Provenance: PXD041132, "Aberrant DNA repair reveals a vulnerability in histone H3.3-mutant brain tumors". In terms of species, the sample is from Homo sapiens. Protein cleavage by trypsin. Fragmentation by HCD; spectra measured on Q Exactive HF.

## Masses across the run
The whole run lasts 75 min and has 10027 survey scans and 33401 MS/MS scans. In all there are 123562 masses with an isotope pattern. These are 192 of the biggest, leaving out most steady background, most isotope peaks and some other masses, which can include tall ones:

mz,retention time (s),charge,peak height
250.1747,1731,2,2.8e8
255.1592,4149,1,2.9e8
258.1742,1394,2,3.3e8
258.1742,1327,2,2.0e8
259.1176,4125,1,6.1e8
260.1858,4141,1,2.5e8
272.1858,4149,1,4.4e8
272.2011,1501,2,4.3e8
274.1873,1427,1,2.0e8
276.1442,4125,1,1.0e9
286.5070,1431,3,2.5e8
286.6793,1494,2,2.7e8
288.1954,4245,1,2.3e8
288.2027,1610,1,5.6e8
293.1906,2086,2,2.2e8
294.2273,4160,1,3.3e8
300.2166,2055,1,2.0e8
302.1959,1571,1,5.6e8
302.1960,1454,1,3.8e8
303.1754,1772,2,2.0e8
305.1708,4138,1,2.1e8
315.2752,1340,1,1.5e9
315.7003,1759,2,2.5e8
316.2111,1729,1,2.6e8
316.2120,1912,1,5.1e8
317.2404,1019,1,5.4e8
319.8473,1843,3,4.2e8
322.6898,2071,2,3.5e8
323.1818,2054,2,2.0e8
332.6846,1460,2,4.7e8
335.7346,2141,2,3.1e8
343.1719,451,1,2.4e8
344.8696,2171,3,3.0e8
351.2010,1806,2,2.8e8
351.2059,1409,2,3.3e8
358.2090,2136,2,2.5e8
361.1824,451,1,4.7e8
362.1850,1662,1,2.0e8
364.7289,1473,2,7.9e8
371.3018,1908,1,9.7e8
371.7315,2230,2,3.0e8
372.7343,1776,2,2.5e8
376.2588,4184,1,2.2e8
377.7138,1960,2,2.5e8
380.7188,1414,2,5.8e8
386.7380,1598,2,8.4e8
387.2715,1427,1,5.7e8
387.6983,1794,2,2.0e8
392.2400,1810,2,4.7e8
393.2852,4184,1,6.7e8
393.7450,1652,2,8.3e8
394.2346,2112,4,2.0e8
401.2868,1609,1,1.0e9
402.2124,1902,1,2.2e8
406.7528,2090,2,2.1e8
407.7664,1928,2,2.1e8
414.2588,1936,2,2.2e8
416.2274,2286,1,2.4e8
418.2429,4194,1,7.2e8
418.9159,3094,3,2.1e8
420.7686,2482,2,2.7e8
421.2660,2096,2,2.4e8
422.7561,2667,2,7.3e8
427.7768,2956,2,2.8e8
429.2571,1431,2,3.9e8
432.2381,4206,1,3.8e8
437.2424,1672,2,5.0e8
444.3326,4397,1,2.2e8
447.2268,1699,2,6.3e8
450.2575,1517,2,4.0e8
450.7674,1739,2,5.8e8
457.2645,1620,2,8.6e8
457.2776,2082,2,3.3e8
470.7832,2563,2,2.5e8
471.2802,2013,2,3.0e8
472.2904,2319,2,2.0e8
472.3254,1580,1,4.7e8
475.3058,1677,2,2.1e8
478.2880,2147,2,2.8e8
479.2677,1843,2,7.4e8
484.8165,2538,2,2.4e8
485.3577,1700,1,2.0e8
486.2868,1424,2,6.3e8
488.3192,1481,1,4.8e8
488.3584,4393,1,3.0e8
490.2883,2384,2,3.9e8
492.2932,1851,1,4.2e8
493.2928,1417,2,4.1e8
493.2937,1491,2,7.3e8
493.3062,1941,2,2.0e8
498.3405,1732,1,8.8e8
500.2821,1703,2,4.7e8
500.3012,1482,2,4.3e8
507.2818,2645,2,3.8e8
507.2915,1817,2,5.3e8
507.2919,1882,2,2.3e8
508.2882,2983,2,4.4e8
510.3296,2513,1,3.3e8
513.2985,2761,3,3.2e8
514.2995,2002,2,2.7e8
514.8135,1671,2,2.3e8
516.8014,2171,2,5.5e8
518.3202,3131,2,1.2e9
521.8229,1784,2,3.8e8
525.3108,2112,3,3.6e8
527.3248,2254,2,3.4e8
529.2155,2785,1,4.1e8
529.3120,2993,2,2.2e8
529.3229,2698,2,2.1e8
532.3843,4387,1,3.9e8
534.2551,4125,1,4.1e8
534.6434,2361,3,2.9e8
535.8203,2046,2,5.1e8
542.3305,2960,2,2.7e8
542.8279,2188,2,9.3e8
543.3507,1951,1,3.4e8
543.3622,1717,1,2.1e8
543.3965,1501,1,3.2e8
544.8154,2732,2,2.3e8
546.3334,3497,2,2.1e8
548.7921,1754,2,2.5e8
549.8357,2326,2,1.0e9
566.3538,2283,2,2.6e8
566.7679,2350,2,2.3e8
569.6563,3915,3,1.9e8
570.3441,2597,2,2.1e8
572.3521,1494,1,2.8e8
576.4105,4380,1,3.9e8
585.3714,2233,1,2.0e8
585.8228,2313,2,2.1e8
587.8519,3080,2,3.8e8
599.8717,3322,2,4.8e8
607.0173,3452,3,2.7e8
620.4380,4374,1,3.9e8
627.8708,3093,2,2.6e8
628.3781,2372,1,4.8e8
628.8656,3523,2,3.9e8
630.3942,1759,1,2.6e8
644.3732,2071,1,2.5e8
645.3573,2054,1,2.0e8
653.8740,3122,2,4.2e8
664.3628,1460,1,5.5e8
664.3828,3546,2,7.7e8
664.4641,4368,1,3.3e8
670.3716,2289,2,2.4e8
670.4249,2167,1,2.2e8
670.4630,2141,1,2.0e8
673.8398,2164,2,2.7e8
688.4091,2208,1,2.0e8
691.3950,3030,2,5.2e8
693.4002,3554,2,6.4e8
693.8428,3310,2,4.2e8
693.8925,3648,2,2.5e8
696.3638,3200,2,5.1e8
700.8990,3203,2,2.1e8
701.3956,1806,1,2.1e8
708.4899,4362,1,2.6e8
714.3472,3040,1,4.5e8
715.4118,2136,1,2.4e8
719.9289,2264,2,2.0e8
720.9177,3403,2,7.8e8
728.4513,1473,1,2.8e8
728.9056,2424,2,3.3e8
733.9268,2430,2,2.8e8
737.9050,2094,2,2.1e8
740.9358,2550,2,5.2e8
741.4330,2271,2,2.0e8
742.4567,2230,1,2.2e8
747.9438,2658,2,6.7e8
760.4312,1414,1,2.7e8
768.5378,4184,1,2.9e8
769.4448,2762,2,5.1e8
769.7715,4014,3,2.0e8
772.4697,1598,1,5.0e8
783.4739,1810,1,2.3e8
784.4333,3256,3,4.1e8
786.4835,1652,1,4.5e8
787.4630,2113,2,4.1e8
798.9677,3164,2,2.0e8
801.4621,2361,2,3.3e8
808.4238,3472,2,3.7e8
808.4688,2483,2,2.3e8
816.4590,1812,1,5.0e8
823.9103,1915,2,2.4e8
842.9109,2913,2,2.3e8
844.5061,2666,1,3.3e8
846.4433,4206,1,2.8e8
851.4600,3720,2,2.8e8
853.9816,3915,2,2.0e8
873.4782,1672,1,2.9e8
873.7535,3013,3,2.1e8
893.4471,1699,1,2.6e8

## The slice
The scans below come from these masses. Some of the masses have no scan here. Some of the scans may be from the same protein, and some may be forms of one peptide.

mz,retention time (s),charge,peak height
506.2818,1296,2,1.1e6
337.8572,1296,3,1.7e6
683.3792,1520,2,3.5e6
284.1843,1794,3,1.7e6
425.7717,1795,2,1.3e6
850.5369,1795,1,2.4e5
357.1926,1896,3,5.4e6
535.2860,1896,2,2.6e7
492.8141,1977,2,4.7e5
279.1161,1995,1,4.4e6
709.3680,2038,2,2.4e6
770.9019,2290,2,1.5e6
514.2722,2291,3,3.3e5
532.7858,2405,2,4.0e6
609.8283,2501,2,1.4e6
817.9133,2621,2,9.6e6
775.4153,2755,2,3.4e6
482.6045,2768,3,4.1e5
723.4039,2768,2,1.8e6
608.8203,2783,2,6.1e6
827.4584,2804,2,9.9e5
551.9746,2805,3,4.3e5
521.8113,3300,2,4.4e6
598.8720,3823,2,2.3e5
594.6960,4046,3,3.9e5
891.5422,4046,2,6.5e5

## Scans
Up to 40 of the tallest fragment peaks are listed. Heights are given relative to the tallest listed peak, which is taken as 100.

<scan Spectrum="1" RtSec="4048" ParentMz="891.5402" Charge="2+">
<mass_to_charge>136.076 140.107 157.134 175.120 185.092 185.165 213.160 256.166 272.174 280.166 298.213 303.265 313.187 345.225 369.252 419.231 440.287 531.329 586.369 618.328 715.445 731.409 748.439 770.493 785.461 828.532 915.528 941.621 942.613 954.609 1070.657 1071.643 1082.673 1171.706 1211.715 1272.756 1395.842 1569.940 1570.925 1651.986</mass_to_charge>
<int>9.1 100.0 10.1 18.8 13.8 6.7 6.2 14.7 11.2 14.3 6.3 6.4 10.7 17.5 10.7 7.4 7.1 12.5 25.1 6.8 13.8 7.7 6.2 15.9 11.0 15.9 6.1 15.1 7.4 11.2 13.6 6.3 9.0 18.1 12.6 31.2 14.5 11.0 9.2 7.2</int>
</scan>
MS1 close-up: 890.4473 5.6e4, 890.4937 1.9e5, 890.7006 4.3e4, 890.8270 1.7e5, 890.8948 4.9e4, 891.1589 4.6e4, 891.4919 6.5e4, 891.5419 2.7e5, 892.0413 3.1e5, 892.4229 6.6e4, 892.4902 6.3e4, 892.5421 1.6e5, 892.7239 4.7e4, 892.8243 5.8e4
Annotated peaks: [(1272.756, "y11+"), (175.120, "y1+"), (1171.706, "y10+"), (345.225, "y3+"), (828.532, "y7+"), (941.621, "y8+"), (715.445, "y6+"), (1070.657, "y9+"), (531.329, "y5+"), (1569.940, "y14+"), (785.461, "y14++"), (185.165, "a2+"), (213.160, "b2+")]
Call: VLPSITTEILK(prop)SVVAR (strong)
Protein: Prohibitin 1 (PHB1, P35232)

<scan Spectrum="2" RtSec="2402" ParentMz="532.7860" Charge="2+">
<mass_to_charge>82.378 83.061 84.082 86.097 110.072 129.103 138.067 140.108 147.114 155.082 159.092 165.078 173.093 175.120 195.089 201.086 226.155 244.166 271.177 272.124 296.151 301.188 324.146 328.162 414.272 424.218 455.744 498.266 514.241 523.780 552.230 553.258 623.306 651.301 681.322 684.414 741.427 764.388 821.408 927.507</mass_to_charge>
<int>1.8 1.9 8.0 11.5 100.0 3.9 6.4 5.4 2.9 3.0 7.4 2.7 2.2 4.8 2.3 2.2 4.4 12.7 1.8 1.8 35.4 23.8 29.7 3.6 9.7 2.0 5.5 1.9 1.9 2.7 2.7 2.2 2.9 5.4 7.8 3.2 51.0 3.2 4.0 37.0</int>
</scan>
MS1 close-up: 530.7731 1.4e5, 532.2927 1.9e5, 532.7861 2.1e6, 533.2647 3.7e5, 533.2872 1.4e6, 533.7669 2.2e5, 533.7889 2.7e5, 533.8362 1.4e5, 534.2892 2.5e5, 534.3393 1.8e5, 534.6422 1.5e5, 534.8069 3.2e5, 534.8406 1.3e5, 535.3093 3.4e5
Annotated peaks: [(110.072, "immonium H"), (741.427, "y8+"), (927.507, "y9+"), (296.151, "a2+"), (324.146, "b2+"), (301.188, "y3+"), (244.166, "y2+"), (86.097, "immonium L/I"), (414.272, "y4+"), (84.082, "immonium K-NH3"), (159.092, "immonium W"), (455.744, "y9-NH3++"), (651.301, "b6+"), (226.155, "y2-H2O+"), (821.408, "b8+"), (129.103, "y1-H2O+"), (328.162, "internal-GGNV"), (764.388, "b7+"), (155.082, "internal-GP"), (147.114, "y1+"), (623.306, "a6+"), (552.230, "b5+"), (523.780, "p-H2O++")]
Call: HWGGNVLGPK (very strong)
Protein: Large ribosomal subunit protein eL8 (RPL7A, P62424)

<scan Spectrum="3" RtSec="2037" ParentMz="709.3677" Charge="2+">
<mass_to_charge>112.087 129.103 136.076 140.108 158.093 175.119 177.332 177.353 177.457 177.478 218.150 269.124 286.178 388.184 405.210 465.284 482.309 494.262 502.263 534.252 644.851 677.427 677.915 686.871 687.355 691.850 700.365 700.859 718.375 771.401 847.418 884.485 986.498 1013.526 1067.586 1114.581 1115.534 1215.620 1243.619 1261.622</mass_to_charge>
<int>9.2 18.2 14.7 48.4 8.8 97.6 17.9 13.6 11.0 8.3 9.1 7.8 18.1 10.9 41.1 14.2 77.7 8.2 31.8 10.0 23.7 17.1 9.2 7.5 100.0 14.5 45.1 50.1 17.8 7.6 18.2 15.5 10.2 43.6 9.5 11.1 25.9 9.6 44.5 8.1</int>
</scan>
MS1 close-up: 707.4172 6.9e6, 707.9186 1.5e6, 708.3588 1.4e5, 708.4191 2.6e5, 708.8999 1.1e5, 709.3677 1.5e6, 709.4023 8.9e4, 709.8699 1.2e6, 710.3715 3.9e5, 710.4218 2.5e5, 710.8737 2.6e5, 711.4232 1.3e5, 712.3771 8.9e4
Annotated peaks: [(175.119, "y1+"), (700.859, "p-NH3++"), (700.365, "b5+"), (1243.619, "b10+"), (1013.526, "b8+"), (405.210, "y3+"), (502.263, "y8++"), (1115.534, "y9-NH3+"), (847.418, "y7+"), (286.178, "b2+"), (718.375, "y6+"), (884.485, "b7+"), (1114.581, "b9+"), (388.184, "y3-NH3+"), (986.498, "y8-NH3+"), (534.252, "y4+"), (1215.620, "a10+"), (112.087, "immonium R-NH3"), (158.093, "y1-NH3+"), (771.401, "b6+")]
Call: TK(prop)EREALETER (strong)
Protein: Tyrosine--tRNA ligase, mitochondrial (YARS2, Q9Y2Z4)

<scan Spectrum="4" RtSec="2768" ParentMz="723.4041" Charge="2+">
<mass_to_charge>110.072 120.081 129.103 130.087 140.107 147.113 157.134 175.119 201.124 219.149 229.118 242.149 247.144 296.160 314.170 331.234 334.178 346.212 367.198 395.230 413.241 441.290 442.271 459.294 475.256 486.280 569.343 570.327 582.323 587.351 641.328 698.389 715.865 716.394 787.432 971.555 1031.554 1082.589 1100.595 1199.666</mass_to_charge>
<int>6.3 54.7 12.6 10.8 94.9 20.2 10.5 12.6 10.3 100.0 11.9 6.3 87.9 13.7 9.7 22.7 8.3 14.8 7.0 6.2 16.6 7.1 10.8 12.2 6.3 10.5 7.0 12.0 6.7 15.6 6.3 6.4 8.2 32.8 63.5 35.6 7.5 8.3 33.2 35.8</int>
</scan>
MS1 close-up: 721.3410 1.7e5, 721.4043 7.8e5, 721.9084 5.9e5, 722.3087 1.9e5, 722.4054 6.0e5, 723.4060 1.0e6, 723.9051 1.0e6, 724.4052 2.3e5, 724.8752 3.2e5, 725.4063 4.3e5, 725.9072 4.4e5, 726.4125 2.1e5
Annotated peaks: [(219.149, "a2+"), (247.144, "b2+"), (787.432, "y6+"), (120.081, "immonium F"), (1199.666, "y9+"), (971.555, "y7+"), (1100.595, "y8+"), (716.394, "y5+"), (331.234, "y2+"), (147.113, "y1+"), (413.241, "internal-VEK(prop)"), (587.351, "y4+"), (346.212, "b3+"), (296.160, "internal-EK(prop)-H2O"), (129.103, "y1-H2O+"), (459.294, "y3+"), (570.327, "y4-NH3+"), (229.118, "internal-VE"), (130.087, "y1-NH3+"), (442.271, "y3-NH3+"), (486.280, "y7++"), (201.124, "internal-VE-CO"), (314.170, "internal-EK(prop)"), (1082.589, "y8-H2O+"), (569.343, "y4-H2O+"), (698.389, "y5-H2O+"), (475.256, "b4+"), (395.230, "internal-VEK(prop)-H2O")]
Call: FVVEK(prop)AEQQK(prop)K (strong)
Protein: Prohibitin 1 (PHB1, P35232)

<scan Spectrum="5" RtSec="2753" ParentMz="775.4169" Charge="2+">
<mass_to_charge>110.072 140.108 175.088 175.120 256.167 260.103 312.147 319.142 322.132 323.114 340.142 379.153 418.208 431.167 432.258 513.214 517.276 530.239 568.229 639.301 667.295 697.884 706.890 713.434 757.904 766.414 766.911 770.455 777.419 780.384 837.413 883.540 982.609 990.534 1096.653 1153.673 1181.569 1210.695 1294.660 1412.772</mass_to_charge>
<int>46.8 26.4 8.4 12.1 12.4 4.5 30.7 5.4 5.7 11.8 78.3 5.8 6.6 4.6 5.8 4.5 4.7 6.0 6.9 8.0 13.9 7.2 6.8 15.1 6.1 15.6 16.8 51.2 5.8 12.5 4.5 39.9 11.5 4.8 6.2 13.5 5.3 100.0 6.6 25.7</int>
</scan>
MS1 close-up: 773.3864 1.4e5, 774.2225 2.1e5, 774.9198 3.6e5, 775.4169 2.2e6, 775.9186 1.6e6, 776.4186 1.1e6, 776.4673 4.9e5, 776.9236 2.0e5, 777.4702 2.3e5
Annotated peaks: nothing assigned
Call: unknown

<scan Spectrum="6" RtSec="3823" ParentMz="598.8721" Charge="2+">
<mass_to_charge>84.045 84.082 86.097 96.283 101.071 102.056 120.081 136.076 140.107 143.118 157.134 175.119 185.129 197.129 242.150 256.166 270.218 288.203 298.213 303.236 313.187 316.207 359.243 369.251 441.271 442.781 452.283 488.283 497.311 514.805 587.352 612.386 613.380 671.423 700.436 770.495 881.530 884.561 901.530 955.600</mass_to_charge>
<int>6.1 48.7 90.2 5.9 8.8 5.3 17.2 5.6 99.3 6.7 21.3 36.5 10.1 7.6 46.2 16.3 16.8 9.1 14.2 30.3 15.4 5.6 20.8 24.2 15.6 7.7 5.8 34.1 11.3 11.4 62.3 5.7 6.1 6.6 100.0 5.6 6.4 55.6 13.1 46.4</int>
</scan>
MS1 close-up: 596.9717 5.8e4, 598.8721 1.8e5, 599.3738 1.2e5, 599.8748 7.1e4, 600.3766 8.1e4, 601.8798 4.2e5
Annotated peaks: [(700.436, "y6+"), (86.097, "immonium L/I"), (587.352, "y5+"), (884.561, "y7+"), (955.600, "y8+"), (242.150, "b3+"), (175.119, "y1+"), (488.283, "y4+"), (369.251, "internal-LAK(prop)"), (157.134, "internal-AL-CO"), (359.243, "y3+"), (270.218, "internal-K(prop)L-CO"), (256.166, "internal-AK(prop)"), (313.187, "b4+"), (298.213, "internal-K(prop)L"), (497.311, "b5+"), (185.129, "internal-AL"), (288.203, "y2+"), (101.071, "a2+"), (442.781, "y7++"), (84.045, "immonium E-H2O"), (102.056, "immonium E")]
Call: GALAK(prop)LVEAIR (strong)
Protein: Large ribosomal subunit protein eL8 (RPL7A, P62424)

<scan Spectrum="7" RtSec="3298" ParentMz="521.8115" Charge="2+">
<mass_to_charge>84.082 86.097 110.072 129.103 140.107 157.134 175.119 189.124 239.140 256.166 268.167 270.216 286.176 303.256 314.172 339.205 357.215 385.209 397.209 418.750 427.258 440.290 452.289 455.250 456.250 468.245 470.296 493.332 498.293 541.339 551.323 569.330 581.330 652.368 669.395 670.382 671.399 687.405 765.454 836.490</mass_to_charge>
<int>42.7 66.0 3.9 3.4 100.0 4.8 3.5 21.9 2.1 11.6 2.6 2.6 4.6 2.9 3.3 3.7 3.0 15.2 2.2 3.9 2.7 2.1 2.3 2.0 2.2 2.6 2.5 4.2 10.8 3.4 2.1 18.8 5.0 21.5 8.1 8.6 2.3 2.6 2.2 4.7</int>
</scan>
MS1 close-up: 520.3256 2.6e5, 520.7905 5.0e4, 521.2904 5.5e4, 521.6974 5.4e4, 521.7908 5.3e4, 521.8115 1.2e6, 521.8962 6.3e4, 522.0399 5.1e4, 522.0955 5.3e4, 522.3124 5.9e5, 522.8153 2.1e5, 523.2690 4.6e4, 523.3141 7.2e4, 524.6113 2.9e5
Annotated peaks: [(86.097, "immonium L/I"), (189.124, "y2+"), (652.368, "b6-H2O+"), (569.330, "b5+"), (385.209, "b3+"), (256.166, "b2+"), (498.293, "b4+"), (670.382, "b6+"), (836.490, "b7-H2O+"), (286.176, "internal-TK(prop)"), (418.750, "b7-H2O++"), (541.339, "a5+"), (314.172, "internal-K(prop)E"), (357.215, "a3+"), (427.258, "internal-K(prop)EL"), (268.167, "internal-TK(prop)-H2O"), (470.296, "a4+"), (239.140, "b2-NH3+"), (551.323, "b5-H2O+")]
Call: AK(prop)ELATK(prop)LG (strong)
Protein: Large ribosomal subunit protein eL8 (RPL7A, P62424)

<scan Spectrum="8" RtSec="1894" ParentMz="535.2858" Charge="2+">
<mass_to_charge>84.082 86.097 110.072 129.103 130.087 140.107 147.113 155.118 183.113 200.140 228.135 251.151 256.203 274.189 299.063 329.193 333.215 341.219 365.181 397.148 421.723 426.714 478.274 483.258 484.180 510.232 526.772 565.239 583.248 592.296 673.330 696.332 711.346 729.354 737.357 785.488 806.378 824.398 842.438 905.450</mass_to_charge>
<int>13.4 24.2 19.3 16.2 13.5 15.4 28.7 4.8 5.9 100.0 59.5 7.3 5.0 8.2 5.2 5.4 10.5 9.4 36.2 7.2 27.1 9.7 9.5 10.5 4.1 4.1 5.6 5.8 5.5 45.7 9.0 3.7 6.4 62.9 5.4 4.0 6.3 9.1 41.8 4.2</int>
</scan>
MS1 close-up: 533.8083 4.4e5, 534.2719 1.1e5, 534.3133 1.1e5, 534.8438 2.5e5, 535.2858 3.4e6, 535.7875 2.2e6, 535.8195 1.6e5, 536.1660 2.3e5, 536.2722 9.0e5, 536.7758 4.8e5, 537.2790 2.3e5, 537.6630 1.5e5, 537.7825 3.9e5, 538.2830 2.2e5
Annotated peaks: [(200.140, "a2+"), (729.354, "y7+"), (228.135, "b2+"), (592.296, "y6+"), (842.438, "y8+"), (365.181, "y7++"), (147.113, "y1+"), (421.723, "y8++"), (86.097, "immonium L/I"), (110.072, "immonium H"), (129.103, "y1-H2O+"), (130.087, "y1-NH3+"), (84.082, "immonium K-NH3"), (333.215, "y3+"), (478.274, "b4+"), (341.219, "b3+"), (824.398, "b8+"), (251.151, "internal-IH"), (397.148, "internal-HGSD"), (711.346, "y7-H2O+"), (806.378, "b8-H2O+"), (526.772, "p-NH3++"), (737.357, "b7+"), (905.450, "b9-H2O+")]
Call: NIIHGSDSVK (very strong)
Protein: Nucleoside diphosphate kinase B (NME2, P22392) (or a close relative)

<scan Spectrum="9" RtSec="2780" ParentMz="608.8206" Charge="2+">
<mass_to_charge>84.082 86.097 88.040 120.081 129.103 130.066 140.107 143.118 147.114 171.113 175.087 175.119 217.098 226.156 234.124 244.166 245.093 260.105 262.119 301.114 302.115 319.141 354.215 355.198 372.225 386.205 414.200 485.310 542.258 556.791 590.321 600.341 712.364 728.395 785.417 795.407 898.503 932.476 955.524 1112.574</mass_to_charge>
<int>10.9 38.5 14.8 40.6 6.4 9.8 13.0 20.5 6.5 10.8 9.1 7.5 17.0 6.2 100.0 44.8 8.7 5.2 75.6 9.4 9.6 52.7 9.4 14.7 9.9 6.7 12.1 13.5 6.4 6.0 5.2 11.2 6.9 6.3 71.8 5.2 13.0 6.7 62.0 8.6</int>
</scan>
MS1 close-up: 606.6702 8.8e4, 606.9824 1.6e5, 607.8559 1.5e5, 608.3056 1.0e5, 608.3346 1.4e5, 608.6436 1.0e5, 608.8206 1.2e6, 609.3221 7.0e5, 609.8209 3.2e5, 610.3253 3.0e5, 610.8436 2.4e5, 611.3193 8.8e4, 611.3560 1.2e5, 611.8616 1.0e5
Annotated peaks: [(234.124, "a2+"), (262.119, "b2+"), (785.417, "y7+"), (955.524, "y9+"), (319.141, "b3+"), (244.166, "y2+"), (120.081, "immonium F"), (86.097, "immonium L/I"), (143.118, "internal-GI-CO"), (88.040, "immonium D"), (355.198, "y3-NH3+"), (485.310, "y4+"), (898.503, "y8+"), (414.200, "internal-IGQD"), (600.341, "y5+"), (84.082, "immonium K-NH3"), (171.113, "internal-GI"), (372.225, "y3+"), (302.115, "b3-NH3+"), (354.215, "y3-H2O+"), (301.114, "internal-GQD"), (245.093, "b2-NH3+"), (147.114, "y1+"), (129.103, "y1-H2O+"), (728.395, "y6+"), (226.156, "y2-H2O+")]
Call: NFGIGQDIQPK (very strong)
Protein: Large ribosomal subunit protein eL8 (RPL7A, P62424)

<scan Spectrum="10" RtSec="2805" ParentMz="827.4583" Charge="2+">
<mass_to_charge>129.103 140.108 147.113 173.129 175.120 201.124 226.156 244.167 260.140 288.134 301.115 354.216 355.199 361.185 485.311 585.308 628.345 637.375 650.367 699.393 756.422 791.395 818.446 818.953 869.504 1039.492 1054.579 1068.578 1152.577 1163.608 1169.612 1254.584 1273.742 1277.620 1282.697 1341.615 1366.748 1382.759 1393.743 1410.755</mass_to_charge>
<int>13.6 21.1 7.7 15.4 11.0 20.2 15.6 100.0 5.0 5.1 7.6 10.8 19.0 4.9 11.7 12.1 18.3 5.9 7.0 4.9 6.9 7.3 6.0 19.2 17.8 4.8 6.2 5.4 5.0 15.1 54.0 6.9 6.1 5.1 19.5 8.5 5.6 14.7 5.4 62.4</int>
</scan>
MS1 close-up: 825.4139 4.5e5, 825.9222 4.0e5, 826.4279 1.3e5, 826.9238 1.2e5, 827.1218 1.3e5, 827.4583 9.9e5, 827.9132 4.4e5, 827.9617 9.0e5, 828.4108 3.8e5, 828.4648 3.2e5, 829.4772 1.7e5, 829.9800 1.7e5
Compared with scan 9, the neutral mass is about 437.28 Da heavier. The peaks in common include scan 9's y1+, y2+ and y4+. Shifted by that mass: scan 9's b2+ to 699.393 (b5+ here), b3+ to 756.422 (b6+ here).
Annotated peaks: [(244.167, "y2+"), (1410.755, "b12+"), (1169.612, "b10+"), (1282.697, "b11+"), (818.953, "p-NH3++"), (355.199, "y3-NH3+"), (869.504, "b7+"), (226.156, "y2-H2O+"), (1382.759, "y12-H2O+"), (129.103, "y1-H2O+"), (585.308, "b10++"), (485.311, "y4+"), (354.216, "y3-H2O+"), (147.113, "y1+"), (301.115, "internal-GQD"), (756.422, "b6+"), (1054.579, "b9+"), (1152.577, "b10-NH3+"), (699.393, "b5+")]
Call: RPK(prop)NFGIGQDIQPK (strong)
Protein: Large ribosomal subunit protein eL8 (RPL7A, P62424)

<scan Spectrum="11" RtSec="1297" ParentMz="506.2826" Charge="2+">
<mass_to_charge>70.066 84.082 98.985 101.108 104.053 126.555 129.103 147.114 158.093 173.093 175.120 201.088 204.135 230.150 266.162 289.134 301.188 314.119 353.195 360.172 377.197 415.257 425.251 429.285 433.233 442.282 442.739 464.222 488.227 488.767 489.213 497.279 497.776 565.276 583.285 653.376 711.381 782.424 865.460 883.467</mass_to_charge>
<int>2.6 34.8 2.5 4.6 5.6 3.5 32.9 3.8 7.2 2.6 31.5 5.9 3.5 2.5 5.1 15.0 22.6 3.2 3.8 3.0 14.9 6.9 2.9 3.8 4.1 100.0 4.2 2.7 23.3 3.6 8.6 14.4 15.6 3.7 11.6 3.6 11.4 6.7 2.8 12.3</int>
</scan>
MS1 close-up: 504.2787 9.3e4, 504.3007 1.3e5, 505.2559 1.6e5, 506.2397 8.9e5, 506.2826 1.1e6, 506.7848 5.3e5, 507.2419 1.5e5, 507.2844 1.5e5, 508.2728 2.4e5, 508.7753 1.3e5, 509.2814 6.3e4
Annotated peaks: [(84.082, "immonium K-NH3"), (129.103, "y1-H2O+"), (301.188, "y3+"), (497.776, "p-NH3++"), (497.279, "p-H2O++"), (883.467, "y8+"), (583.285, "b5+"), (711.381, "b6+"), (782.424, "y7+"), (101.108, "a1+"), (433.233, "b8++"), (147.114, "y1+"), (353.195, "internal-SHK"), (429.285, "y4+"), (565.276, "b5-H2O+"), (653.376, "y6+"), (204.135, "y2+"), (865.460, "b8+"), (70.066, "immonium P"), (230.150, "b2+")]
Call: KTESHKPGK (very strong)
Protein: Histone H2A type 2-B (H2AC21, Q8IUE6)

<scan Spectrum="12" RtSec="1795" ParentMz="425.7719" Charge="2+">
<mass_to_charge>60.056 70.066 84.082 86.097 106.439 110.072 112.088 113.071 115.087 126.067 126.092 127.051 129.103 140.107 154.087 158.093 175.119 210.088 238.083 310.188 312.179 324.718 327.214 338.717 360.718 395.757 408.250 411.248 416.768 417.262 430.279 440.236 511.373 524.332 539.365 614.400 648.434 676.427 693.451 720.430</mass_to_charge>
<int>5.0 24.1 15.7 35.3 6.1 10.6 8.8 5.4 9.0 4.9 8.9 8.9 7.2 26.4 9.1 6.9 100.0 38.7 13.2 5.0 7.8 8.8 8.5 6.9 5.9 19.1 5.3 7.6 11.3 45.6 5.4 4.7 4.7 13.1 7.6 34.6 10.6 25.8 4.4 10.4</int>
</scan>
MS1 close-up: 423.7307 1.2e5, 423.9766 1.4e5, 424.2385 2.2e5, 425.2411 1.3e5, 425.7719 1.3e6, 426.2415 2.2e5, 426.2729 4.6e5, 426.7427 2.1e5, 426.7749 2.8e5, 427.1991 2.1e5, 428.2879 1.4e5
Annotated peaks: [(175.119, "y1+"), (417.262, "p-NH3++"), (86.097, "immonium L/I"), (676.427, "b6+"), (524.332, "y4+"), (416.768, "p-H2O++"), (110.072, "immonium H"), (648.434, "a6+"), (720.430, "y6-NH3+"), (112.088, "immonium R-NH3"), (327.214, "b3+"), (312.179, "y2+"), (411.248, "y3+"), (539.365, "b5+"), (338.717, "b6++"), (158.093, "y1-NH3+"), (360.718, "y6-NH3++"), (310.188, "b3-NH3+"), (511.373, "a5+")]
Call: LGRLVHR (strong)
Protein: Large ribosomal subunit protein eL8 (RPL7A, P62424)

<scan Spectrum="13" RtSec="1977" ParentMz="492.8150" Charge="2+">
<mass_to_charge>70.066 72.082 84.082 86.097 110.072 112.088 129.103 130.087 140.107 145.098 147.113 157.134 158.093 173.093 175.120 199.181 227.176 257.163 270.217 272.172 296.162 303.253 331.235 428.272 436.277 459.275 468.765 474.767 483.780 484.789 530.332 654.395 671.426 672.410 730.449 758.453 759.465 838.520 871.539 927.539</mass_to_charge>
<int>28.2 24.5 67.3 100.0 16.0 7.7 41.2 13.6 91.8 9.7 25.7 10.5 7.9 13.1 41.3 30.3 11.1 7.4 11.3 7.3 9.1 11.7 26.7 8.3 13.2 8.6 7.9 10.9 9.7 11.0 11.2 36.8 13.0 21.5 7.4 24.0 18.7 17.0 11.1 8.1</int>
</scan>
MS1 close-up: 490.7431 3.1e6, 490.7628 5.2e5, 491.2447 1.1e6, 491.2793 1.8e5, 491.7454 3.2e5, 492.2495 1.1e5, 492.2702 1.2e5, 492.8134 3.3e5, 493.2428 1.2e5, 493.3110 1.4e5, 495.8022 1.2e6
Annotated peaks: [(86.097, "immonium L/I"), (84.082, "immonium K-NH3"), (129.103, "y1-H2O+"), (654.395, "b6+"), (199.181, "a2+"), (331.235, "y2+"), (147.113, "y1+"), (758.453, "y6+"), (838.520, "b7+"), (130.087, "y1-NH3+"), (436.277, "y7++"), (270.217, "a3+"), (871.539, "y7+"), (227.176, "b2+"), (112.088, "immonium R-NH3")]
Call: LLARAEK(prop)K (strong)
Protein: Large ribosomal subunit protein eL8 (RPL7A, P62424)

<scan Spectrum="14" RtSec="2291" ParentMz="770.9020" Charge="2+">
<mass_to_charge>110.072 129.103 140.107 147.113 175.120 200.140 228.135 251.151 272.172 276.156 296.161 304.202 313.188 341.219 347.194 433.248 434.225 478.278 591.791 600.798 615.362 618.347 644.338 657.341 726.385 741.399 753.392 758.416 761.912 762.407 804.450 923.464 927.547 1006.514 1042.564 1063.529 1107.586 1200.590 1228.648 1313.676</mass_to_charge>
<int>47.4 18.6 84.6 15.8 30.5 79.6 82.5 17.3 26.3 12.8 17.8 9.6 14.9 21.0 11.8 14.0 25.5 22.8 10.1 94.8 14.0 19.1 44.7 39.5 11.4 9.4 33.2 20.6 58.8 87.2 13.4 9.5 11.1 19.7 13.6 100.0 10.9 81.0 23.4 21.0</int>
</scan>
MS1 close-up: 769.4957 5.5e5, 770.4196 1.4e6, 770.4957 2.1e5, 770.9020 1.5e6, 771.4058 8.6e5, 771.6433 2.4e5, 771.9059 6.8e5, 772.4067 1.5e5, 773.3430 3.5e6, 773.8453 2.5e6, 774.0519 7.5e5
Compared with scan 8, this peptide measures about 471.23 Da heavier. Shared peaks include that scan's b2+, b3+, b4+ and y1+. Moved by the same mass, divided by the ion's charge: scan 8's y3+ to 804.450 (y7+ here), y6+ to 1063.529 (y10+ here), y7+ to 1200.590 (y11+ here), y7++ to 600.798 (y11++ here), y8+ to 1313.676 (y12+ here).
Annotated peaks: [(1063.529, "y10+"), (600.798, "y11++"), (228.135, "b2+"), (1200.590, "y11+"), (200.140, "a2+"), (110.072, "immonium H"), (657.341, "y12++"), (434.225, "y4+"), (478.278, "b4+"), (1313.676, "y12+"), (341.219, "b3+"), (1006.514, "y9+"), (618.347, "y5+"), (129.103, "y1-H2O+"), (251.151, "internal-IH"), (147.113, "y1+"), (804.450, "y7+"), (276.156, "y2+"), (347.194, "y3+"), (1107.586, "b10+"), (591.791, "y11-H2O++"), (923.464, "b9+")]
Call: NIIHGSDSVK(prop)SAEK (strong)
Protein: Nucleoside diphosphate kinase B (NME2, P22392) (or a close relative)

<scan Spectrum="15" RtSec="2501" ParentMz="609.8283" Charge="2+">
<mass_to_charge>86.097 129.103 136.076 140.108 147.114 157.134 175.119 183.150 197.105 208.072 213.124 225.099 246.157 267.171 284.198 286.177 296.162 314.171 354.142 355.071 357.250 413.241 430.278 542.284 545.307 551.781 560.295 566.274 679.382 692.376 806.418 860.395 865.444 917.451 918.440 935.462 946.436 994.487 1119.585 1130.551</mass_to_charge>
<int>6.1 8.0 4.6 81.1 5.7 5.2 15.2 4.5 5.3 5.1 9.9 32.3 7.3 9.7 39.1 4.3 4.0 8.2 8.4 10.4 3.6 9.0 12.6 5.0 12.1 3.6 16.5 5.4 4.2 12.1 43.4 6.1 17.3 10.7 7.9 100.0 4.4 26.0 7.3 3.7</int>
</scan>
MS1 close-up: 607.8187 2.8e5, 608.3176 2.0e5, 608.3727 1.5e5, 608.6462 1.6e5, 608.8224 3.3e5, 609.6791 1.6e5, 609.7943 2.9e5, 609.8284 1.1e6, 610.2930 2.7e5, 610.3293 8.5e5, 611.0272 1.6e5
Annotated peaks: [(935.462, "y7+"), (806.418, "y6+"), (284.198, "b2+"), (560.295, "y8++"), (175.119, "y1+"), (430.278, "y3+"), (545.307, "y4+"), (692.376, "y5+"), (917.451, "y7-H2O+"), (267.171, "b2-NH3+"), (413.241, "b3+"), (314.171, "internal-K(prop)E"), (918.440, "y7-NH3+"), (1119.585, "y8+"), (246.157, "y2+"), (286.177, "internal-K(prop)E-CO"), (296.162, "internal-K(prop)E-H2O"), (551.781, "y8-NH3++")]
Call: VK(prop)ENFDK(prop)AR (strong)
Protein: Retinol-binding protein 4 (RBP4, P02753)

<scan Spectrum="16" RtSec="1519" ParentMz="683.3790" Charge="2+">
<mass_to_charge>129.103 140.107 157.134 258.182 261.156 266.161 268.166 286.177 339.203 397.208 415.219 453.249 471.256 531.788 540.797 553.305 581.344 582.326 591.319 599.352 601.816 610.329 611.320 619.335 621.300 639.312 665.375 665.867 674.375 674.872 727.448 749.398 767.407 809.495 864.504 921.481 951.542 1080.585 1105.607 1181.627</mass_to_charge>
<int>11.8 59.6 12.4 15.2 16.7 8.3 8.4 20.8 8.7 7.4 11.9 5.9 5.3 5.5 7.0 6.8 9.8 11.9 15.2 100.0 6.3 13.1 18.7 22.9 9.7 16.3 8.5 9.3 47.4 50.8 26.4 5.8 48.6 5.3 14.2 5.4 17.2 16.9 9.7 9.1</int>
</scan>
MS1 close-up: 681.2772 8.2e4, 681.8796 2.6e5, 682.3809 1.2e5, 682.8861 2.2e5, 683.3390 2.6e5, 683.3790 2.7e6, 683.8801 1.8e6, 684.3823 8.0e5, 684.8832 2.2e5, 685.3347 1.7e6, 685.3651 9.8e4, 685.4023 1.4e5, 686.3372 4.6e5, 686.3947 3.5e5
Annotated peaks: [(599.352, "y5+"), (674.872, "p-NH3++"), (767.407, "b6+"), (674.375, "p-H2O++"), (727.448, "y6+"), (286.177, "b2+"), (611.320, "a5+"), (951.542, "y8+"), (1080.585, "y9+"), (261.156, "y2+"), (639.312, "b5+"), (591.319, "y10++"), (258.182, "a2+"), (864.504, "y7+"), (610.329, "b10++"), (157.134, "a1+"), (582.326, "y5-NH3+"), (415.219, "b3+"), (129.103, "y1-H2O+"), (1105.607, "b9+"), (621.300, "b5-H2O+"), (1181.627, "y10+"), (339.203, "internal-PGK(prop)"), (268.166, "b2-H2O+"), (266.161, "internal-HK"), (397.208, "b3-H2O+"), (540.797, "y9++"), (553.305, "b9++"), (601.816, "b10-NH3++"), (453.249, "internal-PGK(prop)N"), (749.398, "b6-H2O+"), (531.788, "y9-H2O++"), (921.481, "b8+")]
Call: K(prop)TESHKPGK(prop)NK (weak) / (prop)-KTESHKPGK(prop)NK (very weak)
Protein: Histone H2A type 2-B (H2AC21, Q8IUE6)

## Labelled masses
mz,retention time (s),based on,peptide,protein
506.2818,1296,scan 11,KTESHKPGK,H2AC21
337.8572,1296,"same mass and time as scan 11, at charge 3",KTESHKPGK,H2AC21
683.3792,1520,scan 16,K(prop)TESHKPGK(prop)NK (site uncertain),H2AC21
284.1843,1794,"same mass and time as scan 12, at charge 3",LGRLVHR,RPL7A
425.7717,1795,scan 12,LGRLVHR,RPL7A
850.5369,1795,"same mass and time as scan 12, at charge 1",LGRLVHR,RPL7A
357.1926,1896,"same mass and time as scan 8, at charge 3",NIIHGSDSVK,NME2 (or a close relative)
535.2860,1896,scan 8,NIIHGSDSVK,NME2 (or a close relative)
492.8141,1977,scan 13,LLARAEK(prop)K,RPL7A
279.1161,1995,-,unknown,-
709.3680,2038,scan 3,TK(prop)EREALETER,YARS2
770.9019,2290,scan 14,NIIHGSDSVK(prop)SAEK,NME2 (or a close relative)
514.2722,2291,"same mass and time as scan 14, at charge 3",NIIHGSDSVK(prop)SAEK,NME2 (or a close relative)
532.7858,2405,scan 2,HWGGNVLGPK,RPL7A
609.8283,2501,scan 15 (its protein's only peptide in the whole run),VK(prop)ENFDK(prop)AR,RBP4 (rests on one peptide)
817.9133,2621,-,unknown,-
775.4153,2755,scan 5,unknown,-
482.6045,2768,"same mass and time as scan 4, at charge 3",FVVEK(prop)AEQQK(prop)K,PHB1
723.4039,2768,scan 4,FVVEK(prop)AEQQK(prop)K,PHB1
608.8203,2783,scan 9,NFGIGQDIQPK,RPL7A
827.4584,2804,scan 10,RPK(prop)NFGIGQDIQPK,RPL7A
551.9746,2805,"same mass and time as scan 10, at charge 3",RPK(prop)NFGIGQDIQPK,RPL7A
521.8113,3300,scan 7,AK(prop)ELATK(prop)LG,RPL7A
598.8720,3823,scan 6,GALAK(prop)LVEAIR,RPL7A
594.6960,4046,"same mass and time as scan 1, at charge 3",VLPSITTEILK(prop)SVVAR,PHB1
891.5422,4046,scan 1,VLPSITTEILK(prop)SVVAR,PHB1

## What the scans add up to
- Scans 1 and 4: 2 peptides of Prohibitin 1 (PHB1, P35232). These scans cover residues 118-133 and 198-208 of its 272 residues.
- Scans 2, 6, 7, 9, 10, 12 and 13: 7 peptides of Large ribosomal subunit protein eL8 (RPL7A, P62424). These scans cover residues 35-48, 114-121, 190-196, 213-223, 236-245 and 258-266 of its 266 residues.
- Scans 8 and 14: 2 peptides of Nucleoside diphosphate kinase B (NME2, P22392). These scans cover residues 115-128 of its 152 residues. Each could also come from a close relative.
- Scans 11 and 16: 2 peptides of Histone H2A type 2-B (H2AC21, Q8IUE6). These scans cover residues 120-130 of its 130 residues.